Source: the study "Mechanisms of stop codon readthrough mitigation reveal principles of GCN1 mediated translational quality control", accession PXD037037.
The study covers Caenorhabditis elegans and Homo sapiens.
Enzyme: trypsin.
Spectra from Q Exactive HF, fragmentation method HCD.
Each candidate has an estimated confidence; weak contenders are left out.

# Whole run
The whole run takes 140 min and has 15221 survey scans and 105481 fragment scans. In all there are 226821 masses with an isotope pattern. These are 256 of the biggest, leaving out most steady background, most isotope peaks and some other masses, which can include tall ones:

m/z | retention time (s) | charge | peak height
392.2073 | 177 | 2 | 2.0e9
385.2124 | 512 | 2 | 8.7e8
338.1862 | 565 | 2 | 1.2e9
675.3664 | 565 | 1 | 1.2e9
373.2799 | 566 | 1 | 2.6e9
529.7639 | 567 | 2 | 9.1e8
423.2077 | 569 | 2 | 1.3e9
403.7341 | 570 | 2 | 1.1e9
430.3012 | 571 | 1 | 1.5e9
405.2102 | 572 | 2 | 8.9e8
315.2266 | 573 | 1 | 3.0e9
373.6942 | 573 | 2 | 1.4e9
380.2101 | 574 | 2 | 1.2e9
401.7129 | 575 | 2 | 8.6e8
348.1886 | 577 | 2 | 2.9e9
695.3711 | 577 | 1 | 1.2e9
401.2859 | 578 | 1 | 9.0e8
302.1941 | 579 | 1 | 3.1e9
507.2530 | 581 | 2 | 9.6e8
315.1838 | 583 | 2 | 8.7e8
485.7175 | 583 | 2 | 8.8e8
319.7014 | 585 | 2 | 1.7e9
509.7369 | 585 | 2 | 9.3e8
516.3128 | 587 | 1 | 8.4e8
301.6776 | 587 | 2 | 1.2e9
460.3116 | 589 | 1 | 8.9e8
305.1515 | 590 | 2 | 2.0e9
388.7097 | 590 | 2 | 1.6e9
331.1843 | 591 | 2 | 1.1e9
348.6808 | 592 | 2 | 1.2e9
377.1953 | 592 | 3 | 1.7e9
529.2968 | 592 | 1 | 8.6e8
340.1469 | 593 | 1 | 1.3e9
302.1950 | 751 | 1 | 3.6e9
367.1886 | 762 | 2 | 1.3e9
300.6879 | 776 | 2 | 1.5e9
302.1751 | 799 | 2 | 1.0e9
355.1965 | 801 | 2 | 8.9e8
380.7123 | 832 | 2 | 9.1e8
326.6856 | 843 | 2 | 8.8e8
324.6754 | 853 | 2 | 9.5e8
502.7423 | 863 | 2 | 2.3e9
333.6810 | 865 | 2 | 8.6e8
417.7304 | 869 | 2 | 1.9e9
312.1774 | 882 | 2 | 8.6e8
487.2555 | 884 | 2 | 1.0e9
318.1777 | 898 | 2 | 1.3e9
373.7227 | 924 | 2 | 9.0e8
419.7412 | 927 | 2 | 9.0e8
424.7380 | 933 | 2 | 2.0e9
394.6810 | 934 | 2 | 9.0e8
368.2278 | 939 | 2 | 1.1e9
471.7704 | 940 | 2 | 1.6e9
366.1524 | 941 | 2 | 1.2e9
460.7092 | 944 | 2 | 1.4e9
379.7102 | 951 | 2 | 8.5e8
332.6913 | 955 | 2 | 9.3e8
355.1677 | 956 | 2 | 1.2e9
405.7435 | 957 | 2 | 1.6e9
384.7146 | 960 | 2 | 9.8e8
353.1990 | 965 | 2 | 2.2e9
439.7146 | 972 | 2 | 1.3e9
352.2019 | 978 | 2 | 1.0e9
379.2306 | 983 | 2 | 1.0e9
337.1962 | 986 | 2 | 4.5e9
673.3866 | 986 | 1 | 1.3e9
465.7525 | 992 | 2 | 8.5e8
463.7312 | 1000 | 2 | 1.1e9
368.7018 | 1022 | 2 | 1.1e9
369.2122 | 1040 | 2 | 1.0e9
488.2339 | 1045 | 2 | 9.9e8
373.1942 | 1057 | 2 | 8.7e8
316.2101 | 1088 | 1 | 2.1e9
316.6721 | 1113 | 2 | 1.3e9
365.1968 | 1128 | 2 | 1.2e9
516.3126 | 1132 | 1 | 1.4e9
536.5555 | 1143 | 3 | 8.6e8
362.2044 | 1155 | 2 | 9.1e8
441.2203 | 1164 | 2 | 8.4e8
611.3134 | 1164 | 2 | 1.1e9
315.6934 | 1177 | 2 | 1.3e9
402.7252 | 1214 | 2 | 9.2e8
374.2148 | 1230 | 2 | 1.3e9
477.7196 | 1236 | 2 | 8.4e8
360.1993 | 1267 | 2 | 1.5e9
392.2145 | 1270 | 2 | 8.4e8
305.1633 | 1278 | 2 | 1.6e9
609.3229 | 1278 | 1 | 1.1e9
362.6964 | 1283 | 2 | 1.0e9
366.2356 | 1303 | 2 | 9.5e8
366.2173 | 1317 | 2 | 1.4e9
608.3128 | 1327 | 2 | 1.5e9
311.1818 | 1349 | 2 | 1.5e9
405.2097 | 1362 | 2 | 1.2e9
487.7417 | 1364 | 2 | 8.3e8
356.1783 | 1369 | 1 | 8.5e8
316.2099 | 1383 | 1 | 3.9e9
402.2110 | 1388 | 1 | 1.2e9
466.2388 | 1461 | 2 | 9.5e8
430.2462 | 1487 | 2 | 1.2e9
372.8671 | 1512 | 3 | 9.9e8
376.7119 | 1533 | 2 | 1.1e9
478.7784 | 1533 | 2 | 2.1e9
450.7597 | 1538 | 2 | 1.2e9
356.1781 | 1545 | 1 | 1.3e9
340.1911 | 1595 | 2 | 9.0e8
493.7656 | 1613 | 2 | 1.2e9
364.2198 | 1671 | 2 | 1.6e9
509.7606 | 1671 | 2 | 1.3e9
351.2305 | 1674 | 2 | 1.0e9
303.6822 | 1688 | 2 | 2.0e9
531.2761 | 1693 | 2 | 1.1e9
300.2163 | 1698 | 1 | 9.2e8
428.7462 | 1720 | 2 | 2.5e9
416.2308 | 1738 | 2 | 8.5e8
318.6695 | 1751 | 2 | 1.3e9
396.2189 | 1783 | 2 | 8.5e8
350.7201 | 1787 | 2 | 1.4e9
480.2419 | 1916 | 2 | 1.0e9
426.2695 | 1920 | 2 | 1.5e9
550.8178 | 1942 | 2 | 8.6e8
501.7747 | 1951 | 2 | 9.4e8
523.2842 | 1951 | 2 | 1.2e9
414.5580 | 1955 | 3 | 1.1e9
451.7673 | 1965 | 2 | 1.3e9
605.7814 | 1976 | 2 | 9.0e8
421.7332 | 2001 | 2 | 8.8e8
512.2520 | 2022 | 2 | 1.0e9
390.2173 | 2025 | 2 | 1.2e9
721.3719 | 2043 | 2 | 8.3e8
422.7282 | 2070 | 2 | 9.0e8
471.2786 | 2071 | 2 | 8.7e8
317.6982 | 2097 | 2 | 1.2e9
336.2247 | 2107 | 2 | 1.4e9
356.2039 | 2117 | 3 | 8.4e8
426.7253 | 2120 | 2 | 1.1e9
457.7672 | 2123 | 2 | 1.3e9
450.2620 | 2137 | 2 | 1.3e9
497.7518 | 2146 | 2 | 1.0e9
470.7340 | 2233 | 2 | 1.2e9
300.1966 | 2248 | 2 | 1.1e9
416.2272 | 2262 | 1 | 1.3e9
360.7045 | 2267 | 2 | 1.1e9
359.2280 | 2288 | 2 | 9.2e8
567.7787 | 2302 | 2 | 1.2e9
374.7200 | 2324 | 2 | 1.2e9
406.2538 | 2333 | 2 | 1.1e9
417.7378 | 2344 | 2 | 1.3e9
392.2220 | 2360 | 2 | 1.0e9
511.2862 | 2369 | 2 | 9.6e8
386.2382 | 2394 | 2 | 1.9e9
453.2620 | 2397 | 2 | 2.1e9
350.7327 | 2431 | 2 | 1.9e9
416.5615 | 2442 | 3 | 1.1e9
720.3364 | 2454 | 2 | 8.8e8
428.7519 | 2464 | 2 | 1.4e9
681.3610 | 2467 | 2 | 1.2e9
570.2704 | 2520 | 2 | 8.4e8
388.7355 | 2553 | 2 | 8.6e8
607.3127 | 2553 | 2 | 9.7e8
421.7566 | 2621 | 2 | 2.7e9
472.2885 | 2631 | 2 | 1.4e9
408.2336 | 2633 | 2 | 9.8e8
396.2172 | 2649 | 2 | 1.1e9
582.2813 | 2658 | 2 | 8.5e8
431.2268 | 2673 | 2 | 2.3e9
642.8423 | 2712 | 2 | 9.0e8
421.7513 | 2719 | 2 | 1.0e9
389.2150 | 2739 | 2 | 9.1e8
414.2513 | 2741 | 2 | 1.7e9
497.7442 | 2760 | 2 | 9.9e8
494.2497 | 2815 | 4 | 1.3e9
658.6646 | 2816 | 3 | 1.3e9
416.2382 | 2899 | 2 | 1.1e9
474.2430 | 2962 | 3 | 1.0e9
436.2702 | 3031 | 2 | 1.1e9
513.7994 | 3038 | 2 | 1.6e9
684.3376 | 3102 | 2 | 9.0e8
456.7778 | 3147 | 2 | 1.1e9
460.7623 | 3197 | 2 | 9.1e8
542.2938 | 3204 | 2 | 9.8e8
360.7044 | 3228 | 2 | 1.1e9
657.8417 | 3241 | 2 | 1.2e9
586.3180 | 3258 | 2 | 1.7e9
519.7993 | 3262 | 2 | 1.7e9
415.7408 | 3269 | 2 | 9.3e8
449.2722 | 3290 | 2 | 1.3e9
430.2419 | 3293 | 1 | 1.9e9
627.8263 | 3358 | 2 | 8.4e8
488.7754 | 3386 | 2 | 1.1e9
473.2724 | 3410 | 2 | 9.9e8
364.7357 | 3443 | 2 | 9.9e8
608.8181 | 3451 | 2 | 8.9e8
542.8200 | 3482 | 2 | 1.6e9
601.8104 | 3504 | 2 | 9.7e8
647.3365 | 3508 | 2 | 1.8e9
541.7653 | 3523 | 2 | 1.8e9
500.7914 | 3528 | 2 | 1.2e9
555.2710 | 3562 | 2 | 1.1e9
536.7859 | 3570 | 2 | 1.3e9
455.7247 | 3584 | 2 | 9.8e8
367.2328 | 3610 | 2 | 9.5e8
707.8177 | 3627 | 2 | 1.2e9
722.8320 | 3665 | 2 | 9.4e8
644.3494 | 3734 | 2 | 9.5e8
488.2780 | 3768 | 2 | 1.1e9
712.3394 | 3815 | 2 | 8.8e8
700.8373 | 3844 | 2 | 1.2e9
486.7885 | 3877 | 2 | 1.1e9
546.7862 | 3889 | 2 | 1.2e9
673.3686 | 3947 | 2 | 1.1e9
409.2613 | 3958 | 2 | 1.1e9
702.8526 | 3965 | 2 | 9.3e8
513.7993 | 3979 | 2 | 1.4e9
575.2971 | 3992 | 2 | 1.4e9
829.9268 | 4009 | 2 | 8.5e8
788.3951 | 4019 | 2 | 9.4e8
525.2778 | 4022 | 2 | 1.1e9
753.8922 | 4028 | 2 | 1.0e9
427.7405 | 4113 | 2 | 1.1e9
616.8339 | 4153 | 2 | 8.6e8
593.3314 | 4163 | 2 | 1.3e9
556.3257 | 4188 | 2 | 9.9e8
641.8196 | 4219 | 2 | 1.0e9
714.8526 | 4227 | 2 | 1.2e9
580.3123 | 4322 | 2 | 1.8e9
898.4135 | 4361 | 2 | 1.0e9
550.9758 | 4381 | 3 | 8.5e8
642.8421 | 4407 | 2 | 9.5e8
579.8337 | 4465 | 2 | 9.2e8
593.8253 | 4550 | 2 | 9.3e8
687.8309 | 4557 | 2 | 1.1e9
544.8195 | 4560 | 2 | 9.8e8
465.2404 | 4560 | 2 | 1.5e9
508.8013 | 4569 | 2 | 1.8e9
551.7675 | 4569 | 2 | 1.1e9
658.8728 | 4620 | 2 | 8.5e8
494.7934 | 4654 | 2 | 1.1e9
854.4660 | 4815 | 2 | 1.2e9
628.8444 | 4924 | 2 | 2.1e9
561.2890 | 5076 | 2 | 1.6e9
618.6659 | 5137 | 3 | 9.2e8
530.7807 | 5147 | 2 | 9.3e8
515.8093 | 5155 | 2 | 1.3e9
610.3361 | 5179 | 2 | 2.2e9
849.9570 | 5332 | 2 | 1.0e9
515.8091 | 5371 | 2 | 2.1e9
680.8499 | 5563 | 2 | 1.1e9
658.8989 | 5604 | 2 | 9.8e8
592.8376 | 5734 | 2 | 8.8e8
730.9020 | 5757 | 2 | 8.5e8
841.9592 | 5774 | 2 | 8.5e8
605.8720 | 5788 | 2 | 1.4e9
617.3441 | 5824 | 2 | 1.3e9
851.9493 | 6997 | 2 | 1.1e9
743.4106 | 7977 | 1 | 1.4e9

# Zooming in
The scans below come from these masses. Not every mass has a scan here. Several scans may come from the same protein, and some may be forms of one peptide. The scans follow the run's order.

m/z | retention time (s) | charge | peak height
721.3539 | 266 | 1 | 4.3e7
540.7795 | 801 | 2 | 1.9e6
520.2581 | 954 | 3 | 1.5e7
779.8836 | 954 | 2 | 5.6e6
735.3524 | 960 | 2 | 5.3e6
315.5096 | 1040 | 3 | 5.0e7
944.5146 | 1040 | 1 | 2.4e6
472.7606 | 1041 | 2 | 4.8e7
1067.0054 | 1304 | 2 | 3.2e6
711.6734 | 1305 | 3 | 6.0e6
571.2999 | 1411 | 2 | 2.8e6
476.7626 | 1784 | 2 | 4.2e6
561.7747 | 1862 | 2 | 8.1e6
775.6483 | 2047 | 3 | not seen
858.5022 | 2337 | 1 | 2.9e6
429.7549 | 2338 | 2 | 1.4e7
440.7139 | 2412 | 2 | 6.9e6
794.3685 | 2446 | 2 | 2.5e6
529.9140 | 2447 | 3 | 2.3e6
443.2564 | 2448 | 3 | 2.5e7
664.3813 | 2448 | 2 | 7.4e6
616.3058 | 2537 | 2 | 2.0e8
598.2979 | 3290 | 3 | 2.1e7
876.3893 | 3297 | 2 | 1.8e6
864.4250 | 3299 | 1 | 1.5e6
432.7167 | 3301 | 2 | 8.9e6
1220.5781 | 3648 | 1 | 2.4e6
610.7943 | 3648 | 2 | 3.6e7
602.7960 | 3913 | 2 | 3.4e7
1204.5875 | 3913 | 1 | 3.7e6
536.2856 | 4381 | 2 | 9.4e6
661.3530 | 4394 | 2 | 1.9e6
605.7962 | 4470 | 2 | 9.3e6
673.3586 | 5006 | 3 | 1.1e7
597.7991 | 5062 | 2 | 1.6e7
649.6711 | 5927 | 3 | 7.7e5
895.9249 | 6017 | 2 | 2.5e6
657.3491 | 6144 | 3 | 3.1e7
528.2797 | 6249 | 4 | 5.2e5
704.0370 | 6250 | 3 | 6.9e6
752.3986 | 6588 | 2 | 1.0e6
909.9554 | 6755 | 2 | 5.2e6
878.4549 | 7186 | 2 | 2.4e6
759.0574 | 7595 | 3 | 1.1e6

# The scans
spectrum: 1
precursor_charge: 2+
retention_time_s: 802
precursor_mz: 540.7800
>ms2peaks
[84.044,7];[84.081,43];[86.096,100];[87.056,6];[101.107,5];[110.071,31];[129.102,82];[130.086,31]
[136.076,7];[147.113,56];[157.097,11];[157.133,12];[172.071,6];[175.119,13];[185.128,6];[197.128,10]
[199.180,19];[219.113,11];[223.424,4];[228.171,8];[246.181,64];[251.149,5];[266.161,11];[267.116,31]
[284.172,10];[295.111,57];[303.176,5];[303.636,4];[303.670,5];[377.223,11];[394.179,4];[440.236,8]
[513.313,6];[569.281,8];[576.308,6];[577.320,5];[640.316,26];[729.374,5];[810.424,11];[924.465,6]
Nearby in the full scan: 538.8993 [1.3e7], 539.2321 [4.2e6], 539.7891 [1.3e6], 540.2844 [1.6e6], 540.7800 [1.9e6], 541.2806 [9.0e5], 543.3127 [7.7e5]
Explained peaks: 175.119 is y1+, 303.176 is y2+, 440.236 is y3+, 569.281 is y4+, 640.316 is y5+, 810.424 is y7+, 924.465 is y8+, 157.097 is b2+, 129.102 is a2+, 84.044 is immonium E-H2O, 86.096 is immonium L/I, 87.056 is immonium N, 110.071 is immonium H
Best match: GVNGLAEHQR (very strong)

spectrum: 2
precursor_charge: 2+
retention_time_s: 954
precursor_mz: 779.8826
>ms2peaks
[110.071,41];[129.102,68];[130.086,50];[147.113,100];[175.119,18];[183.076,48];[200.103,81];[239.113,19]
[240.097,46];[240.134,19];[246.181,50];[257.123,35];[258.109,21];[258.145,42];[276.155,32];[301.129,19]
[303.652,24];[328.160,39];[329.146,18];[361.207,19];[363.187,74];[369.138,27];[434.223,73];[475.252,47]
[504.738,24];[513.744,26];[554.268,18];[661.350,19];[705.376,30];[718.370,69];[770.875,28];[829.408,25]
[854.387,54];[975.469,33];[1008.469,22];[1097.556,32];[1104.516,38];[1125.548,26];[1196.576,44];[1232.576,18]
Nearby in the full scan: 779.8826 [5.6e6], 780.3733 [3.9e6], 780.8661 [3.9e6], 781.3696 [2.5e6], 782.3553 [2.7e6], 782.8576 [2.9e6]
Explained peaks: 147.113 is y1+, 276.155 is y2+, 363.187 is y3+, 434.223 is y4+, 705.376 is y7+, 301.129 is b2+, 854.387 is b8+, 513.744 is b10++, 1125.548 is b11+, 1196.576 is b12+, 129.102 is y1-H2O+, 130.086 is y1-NH3+, 258.145 is y2-H2O+, 1008.469 is b10-H2O+, 504.738 is b10-H2O++, 554.268 is b11-H2O++, 770.875 is p-H2O++, 110.071 is immonium H
Best match: HYRGPAGDATVASEK (very strong)
Apparently also in the isolation window: AQQQEEQGSVNDVK (2+, m/z 780.37): 200.103 is b2+, 246.181 is y2+, 328.160 is b3+, 361.207 is y3+, 475.252 is y4+, 661.350 is y6+, 718.370 is y7+, 975.469 is y9+, 1104.516 is y10+, 1232.576 is y11+

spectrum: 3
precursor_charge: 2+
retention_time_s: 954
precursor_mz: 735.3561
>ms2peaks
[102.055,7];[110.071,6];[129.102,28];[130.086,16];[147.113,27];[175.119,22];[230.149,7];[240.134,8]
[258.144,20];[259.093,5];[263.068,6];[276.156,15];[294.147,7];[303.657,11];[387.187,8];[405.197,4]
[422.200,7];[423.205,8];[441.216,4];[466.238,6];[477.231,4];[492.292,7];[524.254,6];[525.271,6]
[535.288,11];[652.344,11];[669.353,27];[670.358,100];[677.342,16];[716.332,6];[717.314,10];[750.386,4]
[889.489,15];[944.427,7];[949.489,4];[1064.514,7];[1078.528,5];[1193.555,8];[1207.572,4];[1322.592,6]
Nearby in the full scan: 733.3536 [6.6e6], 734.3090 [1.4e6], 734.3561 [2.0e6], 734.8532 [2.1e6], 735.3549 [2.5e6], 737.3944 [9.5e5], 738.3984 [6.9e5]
Explained peaks: nothing assigned
Best match: unidentified

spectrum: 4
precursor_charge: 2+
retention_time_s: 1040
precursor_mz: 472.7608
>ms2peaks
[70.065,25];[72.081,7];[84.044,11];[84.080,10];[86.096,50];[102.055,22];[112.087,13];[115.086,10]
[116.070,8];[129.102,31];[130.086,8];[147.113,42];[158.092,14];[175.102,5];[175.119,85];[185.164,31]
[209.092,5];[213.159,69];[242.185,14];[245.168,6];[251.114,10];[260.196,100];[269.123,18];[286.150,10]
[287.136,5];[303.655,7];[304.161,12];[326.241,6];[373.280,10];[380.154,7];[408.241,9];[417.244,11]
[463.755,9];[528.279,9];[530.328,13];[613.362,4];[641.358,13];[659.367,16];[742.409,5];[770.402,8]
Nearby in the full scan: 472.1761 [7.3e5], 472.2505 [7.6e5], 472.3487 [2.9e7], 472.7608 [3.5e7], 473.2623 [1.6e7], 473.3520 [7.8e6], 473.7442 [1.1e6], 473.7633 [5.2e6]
Explained peaks: 175.119 is y1+, 304.161 is y2+, 417.244 is y3+, 530.328 is y4+, 659.367 is y5+, 408.241 is y6++, 286.150 is b2+, 528.279 is b4+, 641.358 is b5+, 770.402 is b6+, 158.092 is y1-NH3+, 287.136 is y2-NH3+, 269.123 is b2-NH3+, 102.055 is a1+, 613.362 is a5+, 742.409 is a6+, 463.755 is p-H2O++, 84.044 is immonium E-H2O, 86.096 is immonium L/I, 112.087 is immonium R-NH3
Best match: ERELIER (very strong)

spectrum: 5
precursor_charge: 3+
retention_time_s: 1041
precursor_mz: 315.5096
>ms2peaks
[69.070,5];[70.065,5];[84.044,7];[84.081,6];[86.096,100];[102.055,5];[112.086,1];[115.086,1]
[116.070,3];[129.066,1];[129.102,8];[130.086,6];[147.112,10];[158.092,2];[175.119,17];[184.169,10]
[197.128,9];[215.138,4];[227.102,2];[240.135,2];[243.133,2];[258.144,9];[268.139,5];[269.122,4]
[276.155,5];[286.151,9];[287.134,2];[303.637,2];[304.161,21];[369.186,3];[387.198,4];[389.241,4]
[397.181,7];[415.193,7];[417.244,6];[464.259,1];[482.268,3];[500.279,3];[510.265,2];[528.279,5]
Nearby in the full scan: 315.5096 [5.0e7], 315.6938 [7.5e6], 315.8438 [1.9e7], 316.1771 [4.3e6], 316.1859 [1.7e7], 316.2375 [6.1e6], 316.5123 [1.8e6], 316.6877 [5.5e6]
The same neutral mass as scan 4, at another charge and at about the same time. Shared peaks include scan 4's b2+, b4+, y1+, y2+ and y3+.
Explained peaks: 175.119 is y1+, 304.161 is y2+, 417.244 is y3+, 286.151 is b2+, 415.193 is b3+, 528.279 is b4+, 158.092 is y1-NH3+, 287.134 is y2-NH3+, 268.139 is b2-H2O+, 269.122 is b2-NH3+, 397.181 is b3-H2O+, 510.265 is b4-H2O+, 102.055 is a1+, 387.198 is a3+, 500.279 is a4+, 215.138 is internal-EL-CO, 243.133 is internal-EL, 84.044 is immonium E-H2O, 86.096 is immonium L/I, 112.086 is immonium R-NH3
Best match: ERELIER (strong)

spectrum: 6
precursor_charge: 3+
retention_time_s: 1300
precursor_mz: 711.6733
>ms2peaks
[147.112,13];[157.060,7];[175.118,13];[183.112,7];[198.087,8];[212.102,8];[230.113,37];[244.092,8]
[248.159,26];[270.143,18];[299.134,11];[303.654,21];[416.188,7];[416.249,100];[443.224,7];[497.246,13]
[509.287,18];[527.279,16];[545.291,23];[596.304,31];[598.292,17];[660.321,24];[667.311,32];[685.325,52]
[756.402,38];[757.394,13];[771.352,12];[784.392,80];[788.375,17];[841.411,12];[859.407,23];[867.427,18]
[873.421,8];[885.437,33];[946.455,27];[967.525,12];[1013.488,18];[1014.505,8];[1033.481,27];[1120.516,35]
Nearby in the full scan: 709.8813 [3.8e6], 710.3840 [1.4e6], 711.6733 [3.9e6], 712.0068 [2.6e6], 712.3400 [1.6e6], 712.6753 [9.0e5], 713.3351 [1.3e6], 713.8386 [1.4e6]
Explained peaks: 147.112 is y1+, 248.159 is y2+, 416.249 is y4+, 545.291 is y5+, 660.321 is y6+, 788.375 is y7+, 859.407 is y8+, 946.455 is y9+, 1033.481 is y10+, 1120.516 is y11+, 497.246 is b4+, 598.292 is b5+, 685.325 is b6+, 784.392 is b7+, 885.437 is b8+, 443.224 is b8++, 1013.488 is b9+, 527.279 is y5-H2O+, 771.352 is y7-NH3+, 841.411 is y8-H2O+, 667.311 is b6-H2O+, 867.427 is b8-H2O+, 756.402 is a7+, 212.102 is internal-NP, 230.113 is internal-TQ, 244.092 is internal-QD, 270.143 is internal-PAT
Best match: RNPETSVTQSSSAQDEPATK (very strong)

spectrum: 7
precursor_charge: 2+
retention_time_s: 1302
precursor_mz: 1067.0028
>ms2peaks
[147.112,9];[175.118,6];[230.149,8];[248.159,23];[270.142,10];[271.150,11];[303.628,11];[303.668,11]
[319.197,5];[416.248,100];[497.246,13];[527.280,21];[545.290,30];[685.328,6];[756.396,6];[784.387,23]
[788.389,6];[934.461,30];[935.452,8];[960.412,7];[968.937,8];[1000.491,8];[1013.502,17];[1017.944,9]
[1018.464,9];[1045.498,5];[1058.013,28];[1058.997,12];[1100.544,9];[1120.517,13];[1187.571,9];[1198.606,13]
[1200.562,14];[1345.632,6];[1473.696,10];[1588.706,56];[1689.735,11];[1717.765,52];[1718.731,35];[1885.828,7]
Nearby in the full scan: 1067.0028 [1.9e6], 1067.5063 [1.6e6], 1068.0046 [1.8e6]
The same neutral mass as scan 6, at another charge and at about the same time. The peaks in common include scan 6's b7+, b9+, y1+, y2+, y4+, y5+, y7+ and y11+.
Explained peaks: 147.112 is y1+, 248.159 is y2+, 319.197 is y3+, 416.248 is y4+, 545.290 is y5+, 788.389 is y7+, 1120.517 is y11+, 271.150 is b2+, 497.246 is b4+, 685.328 is b6+, 784.387 is b7+, 1013.502 is b9+, 1100.544 is b10+, 1187.571 is b11+, 1345.632 is b13+, 1473.696 is b14+, 1588.706 is b15+, 1717.765 is b16+, 1885.828 is b18+, 230.149 is y2-H2O+, 527.280 is y5-H2O+, 756.396 is a7+, 1058.013 is p-H2O++, 270.142 is internal-PAT
Best match: RNPETSVTQSSSAQDEPATK (very strong)

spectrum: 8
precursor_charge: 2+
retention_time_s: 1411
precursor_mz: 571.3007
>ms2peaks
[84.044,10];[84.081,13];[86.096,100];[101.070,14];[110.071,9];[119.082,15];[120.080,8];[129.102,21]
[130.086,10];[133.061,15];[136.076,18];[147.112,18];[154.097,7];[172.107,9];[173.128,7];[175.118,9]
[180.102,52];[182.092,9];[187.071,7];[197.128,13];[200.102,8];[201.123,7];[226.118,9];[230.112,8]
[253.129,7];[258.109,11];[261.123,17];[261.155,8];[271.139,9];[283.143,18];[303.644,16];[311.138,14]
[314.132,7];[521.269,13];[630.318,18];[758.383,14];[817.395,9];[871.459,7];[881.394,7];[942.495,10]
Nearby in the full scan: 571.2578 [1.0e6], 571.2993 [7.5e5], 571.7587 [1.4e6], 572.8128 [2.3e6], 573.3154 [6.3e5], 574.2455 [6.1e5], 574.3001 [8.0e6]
Explained peaks: 175.118 is y1+, 630.318 is y6+, 758.383 is y7+, 871.459 is y8+, 942.495 is y9+, 200.102 is b2+, 271.139 is b3+, 182.092 is b2-H2O+, 253.129 is b3-H2O+, 101.070 is a1+, 172.107 is a2+, 258.109 is internal-GEA, 84.044 is immonium E-H2O, 86.096 is immonium L/I
Best match: QAALQGEATPR (very strong)

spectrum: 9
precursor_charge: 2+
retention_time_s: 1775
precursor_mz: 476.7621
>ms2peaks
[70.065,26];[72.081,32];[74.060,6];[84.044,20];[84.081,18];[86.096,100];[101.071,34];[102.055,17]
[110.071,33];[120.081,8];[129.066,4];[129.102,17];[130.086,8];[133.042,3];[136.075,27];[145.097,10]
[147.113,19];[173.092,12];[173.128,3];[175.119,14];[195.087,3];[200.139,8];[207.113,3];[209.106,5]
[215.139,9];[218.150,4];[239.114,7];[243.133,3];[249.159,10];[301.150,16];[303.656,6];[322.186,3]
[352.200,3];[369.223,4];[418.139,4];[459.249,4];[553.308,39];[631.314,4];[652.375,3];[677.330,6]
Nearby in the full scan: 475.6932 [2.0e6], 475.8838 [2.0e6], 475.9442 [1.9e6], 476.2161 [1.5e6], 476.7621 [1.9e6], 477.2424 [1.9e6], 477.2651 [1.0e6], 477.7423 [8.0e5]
Explained peaks: 175.119 is y1+, 369.223 is y3+, 553.308 is y5+, 652.375 is y6+, 173.092 is b2+, 301.150 is b3+, 352.200 is y3-NH3+, 74.060 is a1+, 145.097 is a2+, 70.065 is immonium P, 72.081 is immonium V, 84.044 is immonium Q-NH3, 101.071 is immonium Q
Best match: TAQVPSPPR (very strong)

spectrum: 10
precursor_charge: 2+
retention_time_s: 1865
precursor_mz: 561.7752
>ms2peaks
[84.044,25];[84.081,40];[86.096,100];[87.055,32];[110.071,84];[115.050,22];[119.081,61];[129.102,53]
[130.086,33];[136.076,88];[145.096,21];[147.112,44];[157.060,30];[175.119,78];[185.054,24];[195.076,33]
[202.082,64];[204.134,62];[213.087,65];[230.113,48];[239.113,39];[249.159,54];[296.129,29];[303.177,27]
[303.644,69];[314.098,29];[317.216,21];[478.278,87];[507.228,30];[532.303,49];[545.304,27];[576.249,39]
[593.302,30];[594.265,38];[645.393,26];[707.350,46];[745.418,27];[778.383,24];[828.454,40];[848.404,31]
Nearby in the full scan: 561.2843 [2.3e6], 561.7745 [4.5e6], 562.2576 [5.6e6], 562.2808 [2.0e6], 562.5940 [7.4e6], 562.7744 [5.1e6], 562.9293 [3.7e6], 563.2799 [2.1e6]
Explained peaks: 147.112 is y1+, 204.134 is y2+, 317.216 is y3+, 532.303 is y5+, 645.393 is y6+, 202.082 is b2+, 129.102 is y1-H2O+, 130.086 is y1-NH3+, 185.054 is b2-NH3+, 314.098 is b3-NH3+, 84.044 is immonium E-H2O, 84.081 is immonium K-NH3, 86.096 is immonium L/I, 87.055 is immonium N
Best match: SNEM(+15.99)ITNLGK (very strong)
Apparently also in the isolation window: HTGPNSPDTANDGFVR (3+, m/z 562.26): 175.119 is y1+, 239.113 is b2+, 478.278 is y4+, 507.228 is b5+, 593.302 is y5+, 594.265 is b6+, 707.350 is y6+, 778.383 is y7+

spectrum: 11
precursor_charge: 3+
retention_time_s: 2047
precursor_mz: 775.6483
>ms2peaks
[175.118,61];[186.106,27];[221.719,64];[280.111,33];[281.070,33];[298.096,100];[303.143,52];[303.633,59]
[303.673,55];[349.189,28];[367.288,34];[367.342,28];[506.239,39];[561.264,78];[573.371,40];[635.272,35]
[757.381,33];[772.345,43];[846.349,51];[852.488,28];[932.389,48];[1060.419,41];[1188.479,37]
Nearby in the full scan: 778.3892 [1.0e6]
Explained peaks: 175.118 is y1+, 506.239 is y4+, 635.272 is y5+, 772.345 is y6+, 932.389 is y7+, 1060.419 is y8+, 1188.479 is y9+, 846.349 is y13++, 298.096 is b2+
Best match: HC(+57.02)FTSPDYQQQC(+57.02)HEMAER via the M+1 peak (very strong)

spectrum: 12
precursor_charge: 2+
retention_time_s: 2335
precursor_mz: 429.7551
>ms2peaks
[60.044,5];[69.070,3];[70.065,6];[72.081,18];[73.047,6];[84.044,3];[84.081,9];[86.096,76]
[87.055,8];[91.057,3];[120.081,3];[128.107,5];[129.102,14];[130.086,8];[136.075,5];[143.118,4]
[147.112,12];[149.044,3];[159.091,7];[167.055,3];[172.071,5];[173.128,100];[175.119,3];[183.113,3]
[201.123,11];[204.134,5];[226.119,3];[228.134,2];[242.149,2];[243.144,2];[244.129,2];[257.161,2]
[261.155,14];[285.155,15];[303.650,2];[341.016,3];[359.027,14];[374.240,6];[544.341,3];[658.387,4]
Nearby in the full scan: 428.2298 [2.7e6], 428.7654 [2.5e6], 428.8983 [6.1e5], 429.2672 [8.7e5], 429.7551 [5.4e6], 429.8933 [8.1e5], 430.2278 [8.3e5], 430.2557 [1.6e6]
Explained peaks: 147.112 is y1+, 261.155 is y2+, 374.240 is y3+, 544.341 is y5+, 658.387 is y6+, 201.123 is b2+, 129.102 is y1-H2O+, 130.086 is y1-NH3+, 243.144 is y2-H2O+, 244.129 is y2-NH3+, 183.113 is b2-H2O+, 60.044 is a1+, 173.128 is a2+, 172.071 is internal-NG, 228.134 is internal-IN, 285.155 is internal-ING, 84.081 is immonium K-NH3, 86.096 is immonium L/I, 87.055 is immonium N
Best match: SINGLINK (very strong)

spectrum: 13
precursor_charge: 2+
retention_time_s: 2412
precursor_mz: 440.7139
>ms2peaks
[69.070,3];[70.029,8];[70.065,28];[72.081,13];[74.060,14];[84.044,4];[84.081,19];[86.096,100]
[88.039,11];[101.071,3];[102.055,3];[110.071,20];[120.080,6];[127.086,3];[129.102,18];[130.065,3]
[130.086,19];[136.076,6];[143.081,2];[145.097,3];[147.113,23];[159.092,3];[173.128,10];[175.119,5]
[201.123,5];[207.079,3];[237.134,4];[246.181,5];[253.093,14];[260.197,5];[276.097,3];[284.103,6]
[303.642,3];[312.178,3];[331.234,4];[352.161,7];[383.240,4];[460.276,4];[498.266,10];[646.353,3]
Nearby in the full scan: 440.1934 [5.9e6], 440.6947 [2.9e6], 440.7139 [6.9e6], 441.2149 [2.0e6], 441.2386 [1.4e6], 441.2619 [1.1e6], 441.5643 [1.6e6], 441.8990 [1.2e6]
Explained peaks: 147.113 is y1+, 260.197 is y2+, 331.234 is y3+, 460.276 is y4+, 646.353 is y5+, 129.102 is y1-H2O+, 130.086 is y1-NH3+, 207.079 is a2+, 84.044 is immonium E-H2O, 84.081 is immonium K-NH3, 86.096 is immonium L/I, 102.055 is immonium E, 159.092 is immonium W
Best match: M(+15.99)SWEALK (very strong)

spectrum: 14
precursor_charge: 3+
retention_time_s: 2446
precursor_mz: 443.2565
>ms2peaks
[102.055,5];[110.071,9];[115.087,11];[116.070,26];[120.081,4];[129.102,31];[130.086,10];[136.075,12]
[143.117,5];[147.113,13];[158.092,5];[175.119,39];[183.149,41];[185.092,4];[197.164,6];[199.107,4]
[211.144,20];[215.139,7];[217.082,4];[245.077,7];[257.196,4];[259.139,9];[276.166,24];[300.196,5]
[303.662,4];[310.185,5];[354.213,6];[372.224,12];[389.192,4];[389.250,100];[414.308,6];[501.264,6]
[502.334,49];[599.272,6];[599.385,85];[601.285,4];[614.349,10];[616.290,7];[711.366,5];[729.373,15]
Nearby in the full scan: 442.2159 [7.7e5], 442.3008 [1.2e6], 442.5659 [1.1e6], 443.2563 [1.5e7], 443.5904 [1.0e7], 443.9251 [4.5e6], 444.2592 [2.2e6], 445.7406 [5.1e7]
Explained peaks: 175.119 is y1+, 276.166 is y2+, 389.250 is y3+, 502.334 is y4+, 599.385 is y5+, 300.196 is y5++, 257.196 is b2+, 129.102 is b2++, 372.224 is b3+, 501.264 is b4+, 614.349 is b5+, 729.373 is b6+, 158.092 is y1-NH3+, 259.139 is y2-NH3+, 354.213 is b3-H2O+, 711.366 is b6-H2O+, 183.149 is internal-PL-CO, 211.144 is internal-PL, 215.139 is internal-LT, 217.082 is internal-DE-CO, 245.077 is internal-DE, 102.055 is immonium E
Best match: KKDELDPLLTR (very strong)

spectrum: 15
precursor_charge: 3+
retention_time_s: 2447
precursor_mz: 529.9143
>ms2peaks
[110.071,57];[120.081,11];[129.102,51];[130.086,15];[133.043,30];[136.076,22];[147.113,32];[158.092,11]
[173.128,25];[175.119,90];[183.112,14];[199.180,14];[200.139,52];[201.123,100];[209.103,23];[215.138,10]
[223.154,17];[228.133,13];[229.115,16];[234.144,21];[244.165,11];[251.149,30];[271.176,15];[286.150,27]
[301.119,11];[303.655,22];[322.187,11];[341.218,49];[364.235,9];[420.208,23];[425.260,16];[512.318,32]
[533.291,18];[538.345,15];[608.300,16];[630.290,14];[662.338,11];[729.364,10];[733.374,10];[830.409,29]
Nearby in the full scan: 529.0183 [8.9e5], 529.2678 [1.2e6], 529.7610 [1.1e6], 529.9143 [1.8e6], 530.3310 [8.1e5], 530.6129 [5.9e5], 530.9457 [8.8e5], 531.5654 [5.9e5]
Explained peaks: 147.113 is y1+, 234.144 is y2+, 420.208 is y4+, 533.291 is y5+, 662.338 is y6+, 733.374 is y7+, 251.149 is b2+, 364.235 is b3+, 608.300 is b5+, 129.102 is y1-H2O+, 130.086 is y1-NH3+, 223.154 is a2+, 110.071 is immonium H, 133.043 is immonium C(cam)
Best match: HILEDSC(+57.02)AELGESK (very strong)
Apparently also in the isolation window: DITVC(+57.02)EPPK (2+, m/z 529.76): 244.165 is y2+, 341.218 is y3+, 630.290 is y5+, 729.364 is y6+, 830.409 is y7+

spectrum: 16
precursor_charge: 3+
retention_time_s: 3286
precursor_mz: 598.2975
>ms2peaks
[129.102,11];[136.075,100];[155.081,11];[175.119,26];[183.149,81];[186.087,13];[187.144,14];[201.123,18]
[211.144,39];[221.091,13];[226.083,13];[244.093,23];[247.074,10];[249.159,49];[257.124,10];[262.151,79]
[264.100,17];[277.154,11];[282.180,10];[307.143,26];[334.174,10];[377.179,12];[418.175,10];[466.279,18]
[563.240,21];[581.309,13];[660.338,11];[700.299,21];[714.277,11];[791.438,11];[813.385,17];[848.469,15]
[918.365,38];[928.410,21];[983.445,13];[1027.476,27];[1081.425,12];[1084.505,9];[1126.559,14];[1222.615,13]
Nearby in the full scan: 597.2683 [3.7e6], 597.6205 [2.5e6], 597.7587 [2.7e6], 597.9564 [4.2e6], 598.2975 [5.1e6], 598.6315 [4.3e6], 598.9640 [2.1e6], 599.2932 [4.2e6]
Explained peaks: 175.119 is y1+, 262.151 is y2+, 377.179 is y3+, 563.240 is y5+, 700.299 is y6+, 813.385 is y7+, 928.410 is y8+, 1027.476 is y9+, 1126.559 is y10+, 211.144 is b2+, 282.180 is b3+, 183.149 is a2+, 186.087 is internal-GQ, 257.124 is internal-AGQ
Best match: PLAGQEAVVDLHADDSR (very strong)

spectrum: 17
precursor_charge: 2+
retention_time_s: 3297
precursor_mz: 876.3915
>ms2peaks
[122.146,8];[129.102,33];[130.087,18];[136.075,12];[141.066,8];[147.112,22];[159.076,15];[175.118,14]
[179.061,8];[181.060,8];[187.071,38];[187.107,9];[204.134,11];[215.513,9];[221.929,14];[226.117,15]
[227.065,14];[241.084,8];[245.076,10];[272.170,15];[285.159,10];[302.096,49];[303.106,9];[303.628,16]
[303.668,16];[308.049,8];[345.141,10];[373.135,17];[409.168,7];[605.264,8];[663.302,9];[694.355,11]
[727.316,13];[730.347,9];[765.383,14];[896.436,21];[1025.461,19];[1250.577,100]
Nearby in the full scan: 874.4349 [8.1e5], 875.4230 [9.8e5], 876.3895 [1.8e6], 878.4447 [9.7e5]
Explained peaks: 175.118 is y1+, 272.170 is y2+, 694.355 is y6+, 765.383 is y7+, 896.436 is y8+, 1025.461 is y9+, 1250.577 is y11+, 187.071 is b2+, 302.096 is b3+, 373.135 is b4+, 159.076 is a2+, 345.141 is a4+, 226.117 is internal-QP, 227.065 is internal-ED-H2O, 245.076 is internal-ED
Best match: GEDAQPQEMASTSFPR via the M+1 peak (very strong)

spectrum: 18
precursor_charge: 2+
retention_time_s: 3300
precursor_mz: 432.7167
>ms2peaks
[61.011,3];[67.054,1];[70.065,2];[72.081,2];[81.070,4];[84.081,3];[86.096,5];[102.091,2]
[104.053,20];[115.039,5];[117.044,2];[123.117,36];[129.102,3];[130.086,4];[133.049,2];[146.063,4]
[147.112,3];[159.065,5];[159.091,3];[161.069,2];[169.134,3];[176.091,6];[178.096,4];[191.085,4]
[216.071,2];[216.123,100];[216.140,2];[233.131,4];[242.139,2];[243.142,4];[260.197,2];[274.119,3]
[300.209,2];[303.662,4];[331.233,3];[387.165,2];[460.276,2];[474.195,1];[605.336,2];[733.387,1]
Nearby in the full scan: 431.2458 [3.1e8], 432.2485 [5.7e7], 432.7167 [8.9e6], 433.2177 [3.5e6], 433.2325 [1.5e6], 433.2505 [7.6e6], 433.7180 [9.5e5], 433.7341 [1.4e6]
Relative to scan 13, the neutral mass is about 15.99 Da lighter. Shared peaks include that scan's y1+, y2+, y3+ and y4+.
Explained peaks: 147.112 is y1+, 260.197 is y2+, 331.233 is y3+, 460.276 is y4+, 733.387 is y6+, 129.102 is y1-H2O+, 130.086 is y1-NH3+, 191.085 is a2+, 84.081 is immonium K-NH3, 86.096 is immonium L/I, 104.053 is immonium M, 159.091 is immonium W
Best match: MSWEALK (very strong)

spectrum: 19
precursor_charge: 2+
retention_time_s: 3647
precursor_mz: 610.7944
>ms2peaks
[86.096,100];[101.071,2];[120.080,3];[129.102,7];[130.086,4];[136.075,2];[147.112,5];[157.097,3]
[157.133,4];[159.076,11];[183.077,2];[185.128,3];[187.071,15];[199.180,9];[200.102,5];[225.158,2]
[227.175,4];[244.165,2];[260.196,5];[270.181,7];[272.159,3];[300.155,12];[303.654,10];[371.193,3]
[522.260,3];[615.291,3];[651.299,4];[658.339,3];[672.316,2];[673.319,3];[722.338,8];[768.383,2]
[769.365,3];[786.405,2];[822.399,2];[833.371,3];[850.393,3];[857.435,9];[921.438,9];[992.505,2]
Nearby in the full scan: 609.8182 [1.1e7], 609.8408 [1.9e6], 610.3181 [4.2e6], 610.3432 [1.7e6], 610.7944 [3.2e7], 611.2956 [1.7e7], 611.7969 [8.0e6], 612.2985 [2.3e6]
Explained peaks: 147.112 is y1+, 260.196 is y2+, 522.260 is y4+, 651.299 is y5+, 722.338 is y6+, 850.393 is y7+, 921.438 is y8+, 187.071 is b2+, 300.155 is b3+, 371.193 is b4+, 129.102 is y1-H2O+, 130.086 is y1-NH3+, 658.339 is y6-CH4SO+, 833.371 is y7-NH3+, 857.435 is y8-CH4SO+, 159.076 is a2+, 272.159 is a3+, 157.133 is internal-AI-CO, 185.128 is internal-AI, 200.102 is internal-AQ, 86.096 is immonium L/I, 101.071 is immonium Q
Best match: DAIAQAEM(+15.99)DLK (very strong)

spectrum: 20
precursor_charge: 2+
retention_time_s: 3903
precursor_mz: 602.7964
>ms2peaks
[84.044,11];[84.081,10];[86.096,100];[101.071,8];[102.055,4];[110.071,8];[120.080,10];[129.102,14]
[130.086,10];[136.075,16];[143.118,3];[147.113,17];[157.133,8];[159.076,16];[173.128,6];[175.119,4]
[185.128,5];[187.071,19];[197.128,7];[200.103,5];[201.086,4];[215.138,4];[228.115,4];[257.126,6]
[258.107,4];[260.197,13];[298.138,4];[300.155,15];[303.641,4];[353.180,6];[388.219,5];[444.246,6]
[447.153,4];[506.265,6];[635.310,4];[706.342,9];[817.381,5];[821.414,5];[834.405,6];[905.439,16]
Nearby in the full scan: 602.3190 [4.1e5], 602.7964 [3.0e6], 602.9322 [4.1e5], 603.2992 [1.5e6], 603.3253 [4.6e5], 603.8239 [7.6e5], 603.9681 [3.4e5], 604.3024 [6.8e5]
Relative to scan 19, this peptide measures about 16.00 Da lighter. Shared peaks include scan 19's b2+, b3+, y1+ and y2+. Moved by the same mass: scan 19's y4+ to 506.265, y5+ to 635.310, y6+ to 706.342, y7+ to 834.405, y8+ to 905.439.
Explained peaks: 147.113 is y1+, 260.197 is y2+, 506.265 is y4+, 635.310 is y5+, 706.342 is y6+, 834.405 is y7+, 905.439 is y8+, 187.071 is b2+, 300.155 is b3+, 129.102 is y1-H2O+, 130.086 is y1-NH3+, 817.381 is y7-NH3+, 353.180 is b4-H2O+, 159.076 is a2+, 157.133 is internal-AI-CO, 185.128 is internal-AI, 200.103 is internal-AQ, 201.086 is internal-AE, 447.153 is internal-AEMD, 84.044 is immonium E-H2O, 84.081 is immonium K-NH3, 86.096 is immonium L/I, 101.071 is immonium Q, 102.055 is immonium E
Best match: DAIAQAEMDLK (very strong)

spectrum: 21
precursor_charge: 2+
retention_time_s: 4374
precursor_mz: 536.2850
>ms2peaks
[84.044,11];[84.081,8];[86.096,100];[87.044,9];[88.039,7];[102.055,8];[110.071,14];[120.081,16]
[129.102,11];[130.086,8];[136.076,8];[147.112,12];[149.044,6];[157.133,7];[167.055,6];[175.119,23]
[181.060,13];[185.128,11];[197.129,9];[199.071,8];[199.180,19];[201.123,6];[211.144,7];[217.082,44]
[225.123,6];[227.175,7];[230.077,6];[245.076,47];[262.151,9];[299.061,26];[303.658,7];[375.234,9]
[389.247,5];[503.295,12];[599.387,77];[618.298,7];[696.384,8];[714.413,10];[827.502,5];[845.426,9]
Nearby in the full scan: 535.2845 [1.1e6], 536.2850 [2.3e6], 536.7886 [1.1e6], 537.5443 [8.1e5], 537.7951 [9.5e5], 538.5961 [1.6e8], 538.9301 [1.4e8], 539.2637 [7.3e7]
Against scan 14, the neutral mass is about 256.19 Da lighter. Shared peaks include scan 14's y1+, y3+ and y5+. Shifted by that mass: that scan's b4+ to 245.076 (b2+ here).
Explained peaks: 175.119 is y1+, 389.247 is y3+, 599.387 is y5+, 714.413 is y6+, 827.502 is y7+, 245.076 is b2+, 88.039 is a1+, 217.082 is a2+, 199.180 is internal-LL-CO, 211.144 is internal-PL, 227.175 is internal-LL, 84.044 is immonium E-H2O, 86.096 is immonium L/I, 102.055 is immonium E
Best match: DELDPLLTR (very strong)

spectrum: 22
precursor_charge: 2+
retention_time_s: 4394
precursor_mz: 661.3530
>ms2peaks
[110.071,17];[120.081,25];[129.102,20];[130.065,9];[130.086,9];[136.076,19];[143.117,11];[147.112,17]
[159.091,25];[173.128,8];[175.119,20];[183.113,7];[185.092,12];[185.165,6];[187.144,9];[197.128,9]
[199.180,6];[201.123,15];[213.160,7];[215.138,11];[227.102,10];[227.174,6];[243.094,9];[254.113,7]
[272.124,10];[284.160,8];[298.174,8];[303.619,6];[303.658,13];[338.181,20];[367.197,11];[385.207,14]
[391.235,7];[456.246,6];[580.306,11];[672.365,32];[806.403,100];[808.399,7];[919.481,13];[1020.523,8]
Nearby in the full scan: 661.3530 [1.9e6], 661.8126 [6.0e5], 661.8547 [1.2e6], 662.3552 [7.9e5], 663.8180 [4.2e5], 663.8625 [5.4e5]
Explained peaks: 175.119 is y1+, 338.181 is y2+, 580.306 is y4+, 806.403 is y6+, 919.481 is y7+, 1020.523 is y8+, 201.123 is b2+, 183.113 is b2-H2O+, 284.160 is b3-H2O+, 385.207 is b4-H2O+, 173.128 is a2+, 187.144 is internal-TL-CO, 197.128 is internal-TL-H2O, 215.138 is internal-TL, 227.102 is internal-PE, 136.076 is immonium Y
Best match: LSTTLPEIEYR (very strong)

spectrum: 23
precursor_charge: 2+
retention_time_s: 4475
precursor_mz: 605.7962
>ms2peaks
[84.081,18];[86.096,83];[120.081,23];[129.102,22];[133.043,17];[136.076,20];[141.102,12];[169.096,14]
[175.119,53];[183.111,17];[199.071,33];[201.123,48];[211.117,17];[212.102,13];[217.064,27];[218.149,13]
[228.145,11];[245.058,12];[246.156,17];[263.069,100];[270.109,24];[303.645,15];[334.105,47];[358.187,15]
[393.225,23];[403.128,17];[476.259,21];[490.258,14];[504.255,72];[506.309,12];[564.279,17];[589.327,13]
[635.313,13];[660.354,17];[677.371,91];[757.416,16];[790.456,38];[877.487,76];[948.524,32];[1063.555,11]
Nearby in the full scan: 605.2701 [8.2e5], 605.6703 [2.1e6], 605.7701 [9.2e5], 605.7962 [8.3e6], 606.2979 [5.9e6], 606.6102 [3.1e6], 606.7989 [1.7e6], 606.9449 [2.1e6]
Explained peaks: 175.119 is y1+, 246.156 is y2+, 393.225 is y3+, 506.309 is y4+, 677.371 is y6+, 790.456 is y7+, 877.487 is y8+, 948.524 is y9+, 1063.555 is y10+, 263.069 is b2+, 334.105 is b3+, 228.145 is y2-H2O+, 199.071 is b2-CH4SO+, 245.058 is b2-H2O+, 270.109 is b3-CH4SO+, 403.128 is b4-H2O+, 183.111 is internal-SL-H2O, 201.123 is internal-SL, 86.096 is immonium L/I, 120.081 is immonium F
Best match: M(+15.99)DASLGNLFAR (very strong)

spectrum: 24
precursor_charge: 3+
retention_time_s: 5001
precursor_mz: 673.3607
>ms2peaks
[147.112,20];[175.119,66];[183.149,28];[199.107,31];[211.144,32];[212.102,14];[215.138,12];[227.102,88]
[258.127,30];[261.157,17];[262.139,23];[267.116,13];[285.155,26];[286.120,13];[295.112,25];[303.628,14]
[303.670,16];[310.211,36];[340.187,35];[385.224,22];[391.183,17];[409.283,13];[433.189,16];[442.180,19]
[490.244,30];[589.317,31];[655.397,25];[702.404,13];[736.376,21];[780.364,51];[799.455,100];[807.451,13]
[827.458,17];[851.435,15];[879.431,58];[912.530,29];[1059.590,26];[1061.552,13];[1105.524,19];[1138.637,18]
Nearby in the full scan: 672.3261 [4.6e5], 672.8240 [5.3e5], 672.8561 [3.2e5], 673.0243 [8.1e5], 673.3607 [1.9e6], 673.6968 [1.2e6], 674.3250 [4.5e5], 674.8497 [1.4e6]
Explained peaks: nothing assigned
Best match: unassigned

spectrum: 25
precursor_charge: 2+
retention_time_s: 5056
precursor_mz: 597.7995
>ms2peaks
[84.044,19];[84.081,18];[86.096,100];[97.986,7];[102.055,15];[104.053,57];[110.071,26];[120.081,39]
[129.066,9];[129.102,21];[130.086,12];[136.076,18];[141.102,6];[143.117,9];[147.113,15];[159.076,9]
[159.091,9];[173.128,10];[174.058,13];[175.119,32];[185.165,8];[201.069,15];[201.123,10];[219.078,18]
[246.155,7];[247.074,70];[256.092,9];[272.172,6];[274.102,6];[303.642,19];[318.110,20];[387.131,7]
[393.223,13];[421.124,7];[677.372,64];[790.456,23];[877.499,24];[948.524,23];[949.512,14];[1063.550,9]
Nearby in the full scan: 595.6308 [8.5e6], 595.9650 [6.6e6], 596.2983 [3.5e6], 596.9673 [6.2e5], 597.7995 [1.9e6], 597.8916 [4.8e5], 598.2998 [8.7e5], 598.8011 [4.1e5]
Relative to scan 23, this peptide measures about 15.99 Da lighter. The peaks in common include that scan's y1+, y2+, y3+, y6+, y7+, y9+ and y10+. Shifted by that mass: scan 23's b2+ to 247.074, b3+ to 318.110.
Explained peaks: 175.119 is y1+, 246.155 is y2+, 393.223 is y3+, 677.372 is y6+, 790.456 is y7+, 948.524 is y9+, 1063.550 is y10+, 247.074 is b2+, 318.110 is b3+, 387.131 is b4-H2O+, 219.078 is a2+, 159.076 is internal-AS, 173.128 is internal-SL-CO, 201.123 is internal-SL, 256.092 is internal-DAS-H2O, 274.102 is internal-DAS, 86.096 is immonium L/I, 104.053 is immonium M, 120.081 is immonium F
Best match: MDASLGNLFAR (very strong)

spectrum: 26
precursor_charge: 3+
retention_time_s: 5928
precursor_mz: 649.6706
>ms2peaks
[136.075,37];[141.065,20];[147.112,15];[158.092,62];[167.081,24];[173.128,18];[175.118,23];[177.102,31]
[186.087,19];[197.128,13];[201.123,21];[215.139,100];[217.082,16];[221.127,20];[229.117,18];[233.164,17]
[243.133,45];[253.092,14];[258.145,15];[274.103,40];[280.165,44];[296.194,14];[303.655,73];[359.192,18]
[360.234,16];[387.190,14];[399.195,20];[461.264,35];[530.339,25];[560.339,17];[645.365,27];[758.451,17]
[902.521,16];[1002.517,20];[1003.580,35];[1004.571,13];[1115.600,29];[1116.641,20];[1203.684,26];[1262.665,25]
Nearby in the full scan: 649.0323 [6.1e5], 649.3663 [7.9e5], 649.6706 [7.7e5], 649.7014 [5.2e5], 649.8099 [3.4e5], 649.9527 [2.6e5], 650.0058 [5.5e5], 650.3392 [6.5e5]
Explained peaks: 147.112 is y1+, 360.234 is y3+, 530.339 is y5+, 645.365 is y6+, 758.451 is y7+, 1002.517 is y9+, 1115.600 is y10+, 1262.665 is y11+
Best match: NSPC(+57.02)ILFIDEIDAVGRK (very strong)

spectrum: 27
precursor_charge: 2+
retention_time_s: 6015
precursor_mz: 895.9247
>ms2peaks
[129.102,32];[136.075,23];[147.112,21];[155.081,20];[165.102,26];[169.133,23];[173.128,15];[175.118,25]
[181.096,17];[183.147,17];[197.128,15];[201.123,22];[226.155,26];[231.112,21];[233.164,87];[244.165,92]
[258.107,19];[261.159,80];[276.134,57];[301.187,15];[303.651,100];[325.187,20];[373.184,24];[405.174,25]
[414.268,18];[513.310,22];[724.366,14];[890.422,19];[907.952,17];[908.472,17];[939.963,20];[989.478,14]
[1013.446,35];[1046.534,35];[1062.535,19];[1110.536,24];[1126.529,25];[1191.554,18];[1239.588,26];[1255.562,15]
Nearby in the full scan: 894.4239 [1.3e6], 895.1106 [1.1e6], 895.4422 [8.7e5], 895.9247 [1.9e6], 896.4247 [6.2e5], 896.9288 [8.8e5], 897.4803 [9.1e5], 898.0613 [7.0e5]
Explained peaks: 147.112 is y1+, 244.165 is y2+, 414.268 is y4+, 724.366 is y6+, 1013.446 is y8+, 1126.529 is y9+, 1255.562 is y10+, 261.159 is b2+, 129.102 is y1-H2O+, 226.155 is y2-H2O+, 233.164 is a2+, 405.174 is internal-FQE, 136.075 is immonium Y
Best match: IFFQELC(+57.02)EYM(+15.99)GLPK (very strong)

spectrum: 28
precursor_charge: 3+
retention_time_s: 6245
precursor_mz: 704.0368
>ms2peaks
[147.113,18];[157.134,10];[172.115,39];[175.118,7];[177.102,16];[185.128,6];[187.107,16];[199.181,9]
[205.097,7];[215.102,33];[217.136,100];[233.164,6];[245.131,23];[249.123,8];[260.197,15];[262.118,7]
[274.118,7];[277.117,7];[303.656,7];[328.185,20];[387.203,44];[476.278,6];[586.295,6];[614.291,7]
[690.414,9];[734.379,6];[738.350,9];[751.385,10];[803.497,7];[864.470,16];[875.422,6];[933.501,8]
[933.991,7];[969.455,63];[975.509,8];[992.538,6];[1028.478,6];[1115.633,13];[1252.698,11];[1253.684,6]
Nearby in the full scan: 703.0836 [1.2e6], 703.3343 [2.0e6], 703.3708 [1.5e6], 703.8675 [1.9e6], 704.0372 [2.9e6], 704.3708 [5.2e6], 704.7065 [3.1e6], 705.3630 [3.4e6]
Explained peaks: 147.113 is y1+, 260.197 is y2+, 1115.633 is y10+, 1252.698 is y11+, 933.501 is y16++, 245.131 is b2+, 217.136 is a2+
Best match: MLFESLHHGLDDIQTLIK (strong)

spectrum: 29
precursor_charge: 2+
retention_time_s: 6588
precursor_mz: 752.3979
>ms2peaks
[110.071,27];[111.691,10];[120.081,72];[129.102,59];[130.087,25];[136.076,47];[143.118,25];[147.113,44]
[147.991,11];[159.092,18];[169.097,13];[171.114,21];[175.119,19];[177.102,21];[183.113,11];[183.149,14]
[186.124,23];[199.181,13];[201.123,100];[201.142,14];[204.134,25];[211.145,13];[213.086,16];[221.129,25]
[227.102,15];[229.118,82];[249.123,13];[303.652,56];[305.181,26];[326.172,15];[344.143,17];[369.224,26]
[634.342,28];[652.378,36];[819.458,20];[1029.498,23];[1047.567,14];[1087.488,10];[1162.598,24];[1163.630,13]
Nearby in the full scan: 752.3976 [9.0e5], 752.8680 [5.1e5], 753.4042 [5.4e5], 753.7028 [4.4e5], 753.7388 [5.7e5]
Explained peaks: 147.113 is y1+, 204.134 is y2+, 305.181 is y3+, 634.342 is y6+, 819.458 is y7+, 1047.567 is y9+, 1162.598 is y10+, 229.118 is b2+, 129.102 is y1-H2O+, 130.087 is y1-NH3+, 186.124 is y2-H2O+, 201.123 is a2+, 344.143 is internal-LDD
Best match: DLLDDLK(+57.02)SELTGK (moderate)

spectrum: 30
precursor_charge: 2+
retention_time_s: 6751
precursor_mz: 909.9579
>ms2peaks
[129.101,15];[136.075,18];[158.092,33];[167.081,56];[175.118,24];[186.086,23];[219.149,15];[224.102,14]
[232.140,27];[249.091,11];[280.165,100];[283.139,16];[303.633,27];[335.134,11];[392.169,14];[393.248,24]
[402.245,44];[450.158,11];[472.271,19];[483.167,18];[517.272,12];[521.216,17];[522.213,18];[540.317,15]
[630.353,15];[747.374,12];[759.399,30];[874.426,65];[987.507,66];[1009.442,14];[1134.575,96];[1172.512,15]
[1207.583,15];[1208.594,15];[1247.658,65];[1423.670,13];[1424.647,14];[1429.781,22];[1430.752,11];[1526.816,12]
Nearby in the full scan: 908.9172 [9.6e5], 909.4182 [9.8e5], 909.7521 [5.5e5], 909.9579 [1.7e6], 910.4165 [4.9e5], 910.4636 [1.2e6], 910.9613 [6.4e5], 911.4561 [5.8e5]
Against scan 26, the neutral mass is about 128.09 Da lighter. Shifted by that mass: scan 26's y3+ to 232.140 (y2+ here), y5+ to 402.245 (y4+ here), y6+ to 517.272 (y5+ here), y7+ to 630.353 (y6+ here), y9+ to 874.426 (y8+ here).
Explained peaks: 175.118 is y1+, 232.140 is y2+, 402.245 is y4+, 517.272 is y5+, 630.353 is y6+, 759.399 is y7+, 874.426 is y8+, 987.507 is y9+, 1134.575 is y10+, 1247.658 is y11+, 158.092 is y1-NH3+
Best match: NSPC(+57.02)ILFIDEIDAVGR (very strong)

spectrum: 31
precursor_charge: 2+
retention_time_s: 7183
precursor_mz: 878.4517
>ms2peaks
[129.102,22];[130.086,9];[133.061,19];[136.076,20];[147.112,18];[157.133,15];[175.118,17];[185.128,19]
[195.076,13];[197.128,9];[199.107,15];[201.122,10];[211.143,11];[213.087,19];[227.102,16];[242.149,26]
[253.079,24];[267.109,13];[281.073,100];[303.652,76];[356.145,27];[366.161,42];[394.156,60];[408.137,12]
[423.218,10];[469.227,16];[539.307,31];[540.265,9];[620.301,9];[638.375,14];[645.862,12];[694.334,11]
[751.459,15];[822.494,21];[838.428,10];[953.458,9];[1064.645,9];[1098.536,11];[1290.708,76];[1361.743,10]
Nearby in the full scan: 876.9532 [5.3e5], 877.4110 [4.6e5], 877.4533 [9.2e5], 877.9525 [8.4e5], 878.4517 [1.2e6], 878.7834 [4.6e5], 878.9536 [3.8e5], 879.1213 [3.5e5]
Explained peaks: nothing assigned
Best match: none found

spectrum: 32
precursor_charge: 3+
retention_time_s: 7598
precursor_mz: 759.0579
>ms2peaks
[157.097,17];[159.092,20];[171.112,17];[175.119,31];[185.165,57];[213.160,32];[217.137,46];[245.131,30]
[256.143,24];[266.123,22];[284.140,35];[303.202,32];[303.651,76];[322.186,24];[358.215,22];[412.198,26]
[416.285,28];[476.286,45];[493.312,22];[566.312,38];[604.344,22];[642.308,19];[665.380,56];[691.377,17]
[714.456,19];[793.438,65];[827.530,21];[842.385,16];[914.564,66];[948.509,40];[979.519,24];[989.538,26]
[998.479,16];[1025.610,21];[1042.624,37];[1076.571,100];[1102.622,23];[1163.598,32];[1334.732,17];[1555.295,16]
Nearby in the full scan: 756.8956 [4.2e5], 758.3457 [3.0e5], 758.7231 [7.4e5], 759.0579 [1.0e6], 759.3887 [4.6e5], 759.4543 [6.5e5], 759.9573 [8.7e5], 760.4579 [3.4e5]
Explained peaks: nothing assigned
Best match: no peptide assigned

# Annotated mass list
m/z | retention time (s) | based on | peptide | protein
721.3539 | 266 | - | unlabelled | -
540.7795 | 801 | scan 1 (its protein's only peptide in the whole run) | GVNGLAEHQR | ZNF275 (rests on one peptide)
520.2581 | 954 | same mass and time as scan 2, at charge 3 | HYRGPAGDATVASEK | SLC1A5
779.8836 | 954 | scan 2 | HYRGPAGDATVASEK | SLC1A5
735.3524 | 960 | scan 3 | unlabelled | -
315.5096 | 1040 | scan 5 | ERELIER | MCU
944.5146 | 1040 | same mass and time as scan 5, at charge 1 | ERELIER | MCU
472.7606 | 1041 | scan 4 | ERELIER | MCU
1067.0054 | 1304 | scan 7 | RNPETSVTQSSSAQDEPATK | CWC22
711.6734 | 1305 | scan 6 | RNPETSVTQSSSAQDEPATK | CWC22
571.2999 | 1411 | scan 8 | QAALQGEATPR | THAP4
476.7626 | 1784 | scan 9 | TAQVPSPPR | ACIN1
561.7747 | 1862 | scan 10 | SNEM(+15.99)ITNLGK | TRMT1L
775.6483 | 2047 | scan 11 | HC(+57.02)FTSPDYQQQC(+57.02)HEMAER via the M+1 peak | SDE2
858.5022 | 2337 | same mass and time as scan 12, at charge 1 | SINGLINK | CWC22
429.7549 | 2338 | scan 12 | SINGLINK | CWC22
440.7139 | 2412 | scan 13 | M(+15.99)SWEALK | CWC22
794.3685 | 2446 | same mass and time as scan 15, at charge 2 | HILEDSC(+57.02)AELGESK | SDE2
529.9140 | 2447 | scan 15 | HILEDSC(+57.02)AELGESK | SDE2
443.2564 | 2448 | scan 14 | KKDELDPLLTR | CWC22
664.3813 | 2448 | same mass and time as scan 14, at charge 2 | KKDELDPLLTR | CWC22
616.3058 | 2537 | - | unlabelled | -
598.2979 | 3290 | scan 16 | PLAGQEAVVDLHADDSR | ACIN1
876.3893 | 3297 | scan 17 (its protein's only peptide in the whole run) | GEDAQPQEMASTSFPR via the M+1 peak | ZNF275 (rests on one peptide)
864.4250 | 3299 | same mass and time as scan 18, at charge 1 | MSWEALK | CWC22
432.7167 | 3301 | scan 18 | MSWEALK | CWC22
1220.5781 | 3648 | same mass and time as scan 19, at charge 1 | DAIAQAEM(+15.99)DLK | MCU
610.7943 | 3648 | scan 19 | DAIAQAEM(+15.99)DLK | MCU
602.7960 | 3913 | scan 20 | DAIAQAEMDLK | MCU
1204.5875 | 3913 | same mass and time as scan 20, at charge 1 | DAIAQAEMDLK | MCU
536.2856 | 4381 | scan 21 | DELDPLLTR | CWC22
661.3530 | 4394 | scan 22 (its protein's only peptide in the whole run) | LSTTLPEIEYR | MACO1 (rests on one peptide)
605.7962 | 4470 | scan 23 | M(+15.99)DASLGNLFAR | FAM3C
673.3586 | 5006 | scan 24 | unlabelled | -
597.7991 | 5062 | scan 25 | MDASLGNLFAR | FAM3C
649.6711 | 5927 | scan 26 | NSPC(+57.02)ILFIDEIDAVGRK | spg-7
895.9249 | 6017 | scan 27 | IFFQELC(+57.02)EYM(+15.99)GLPK | CWC22
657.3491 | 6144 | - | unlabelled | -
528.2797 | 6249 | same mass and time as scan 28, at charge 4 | MLFESLHHGLDDIQTLIK | TRMT1L
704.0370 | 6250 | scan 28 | MLFESLHHGLDDIQTLIK | TRMT1L
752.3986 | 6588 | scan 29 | DLLDDLK(+57.02)SELTGK (uncertain) | ANXA5, if the peptide is right
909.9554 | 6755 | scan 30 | NSPC(+57.02)ILFIDEIDAVGR | spg-7
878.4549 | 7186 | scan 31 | unlabelled | -
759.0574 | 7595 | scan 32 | unlabelled | -

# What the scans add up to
- Scans 1 and 17: 2 peptides of Zinc finger protein 275 (ZNF275, Q9NSD4, Homo sapiens). These scans cover residues 56-71 and 276-285 of its 429 residues.
- Scans 4, 5, 19 and 20: 2 peptides of Calcium uniporter protein, mitochondrial (MCU, Q8NE86, Homo sapiens). These scans cover residues 200-206 and 322-332 of its 351 residues.
- Scans 6, 7, 12, 13, 14, 18, 21 and 27: 6 peptides of Pre-mRNA-splicing factor CWC22 homolog (CWC22, Q9HCG8, Homo sapiens). These scans cover residues 97-116, 118-128, 157-163, 165-172 and 585-598 of its 908 residues.
- Scans 9 and 16: 2 peptides of Apoptotic chromatin condensation inducer in the nucleus (ACIN1, Q9UKV3, Homo sapiens). These scans cover residues 880-896 and 999-1007 of its 1341 residues.
- Scans 10 and 28: 2 peptides of tRNA (guanine(27)-N(2))-dimethyltransferase (TRMT1L, Q7Z2T5, Homo sapiens). These scans cover residues 544-561 and 612-621 of its 733 residues.
- Scans 11 and 15: 2 peptides of Splicing regulator SDE2 (SDE2, Q6IQ49, Homo sapiens). These scans cover residues 149-166 and 292-305 of its 451 residues.
- Scans 26 and 30: 2 peptides of AFG3-like protein spg-7 (spg-7, Q9N3T5, Caenorhabditis elegans). These scans cover residues 384-400 of its 782 residues.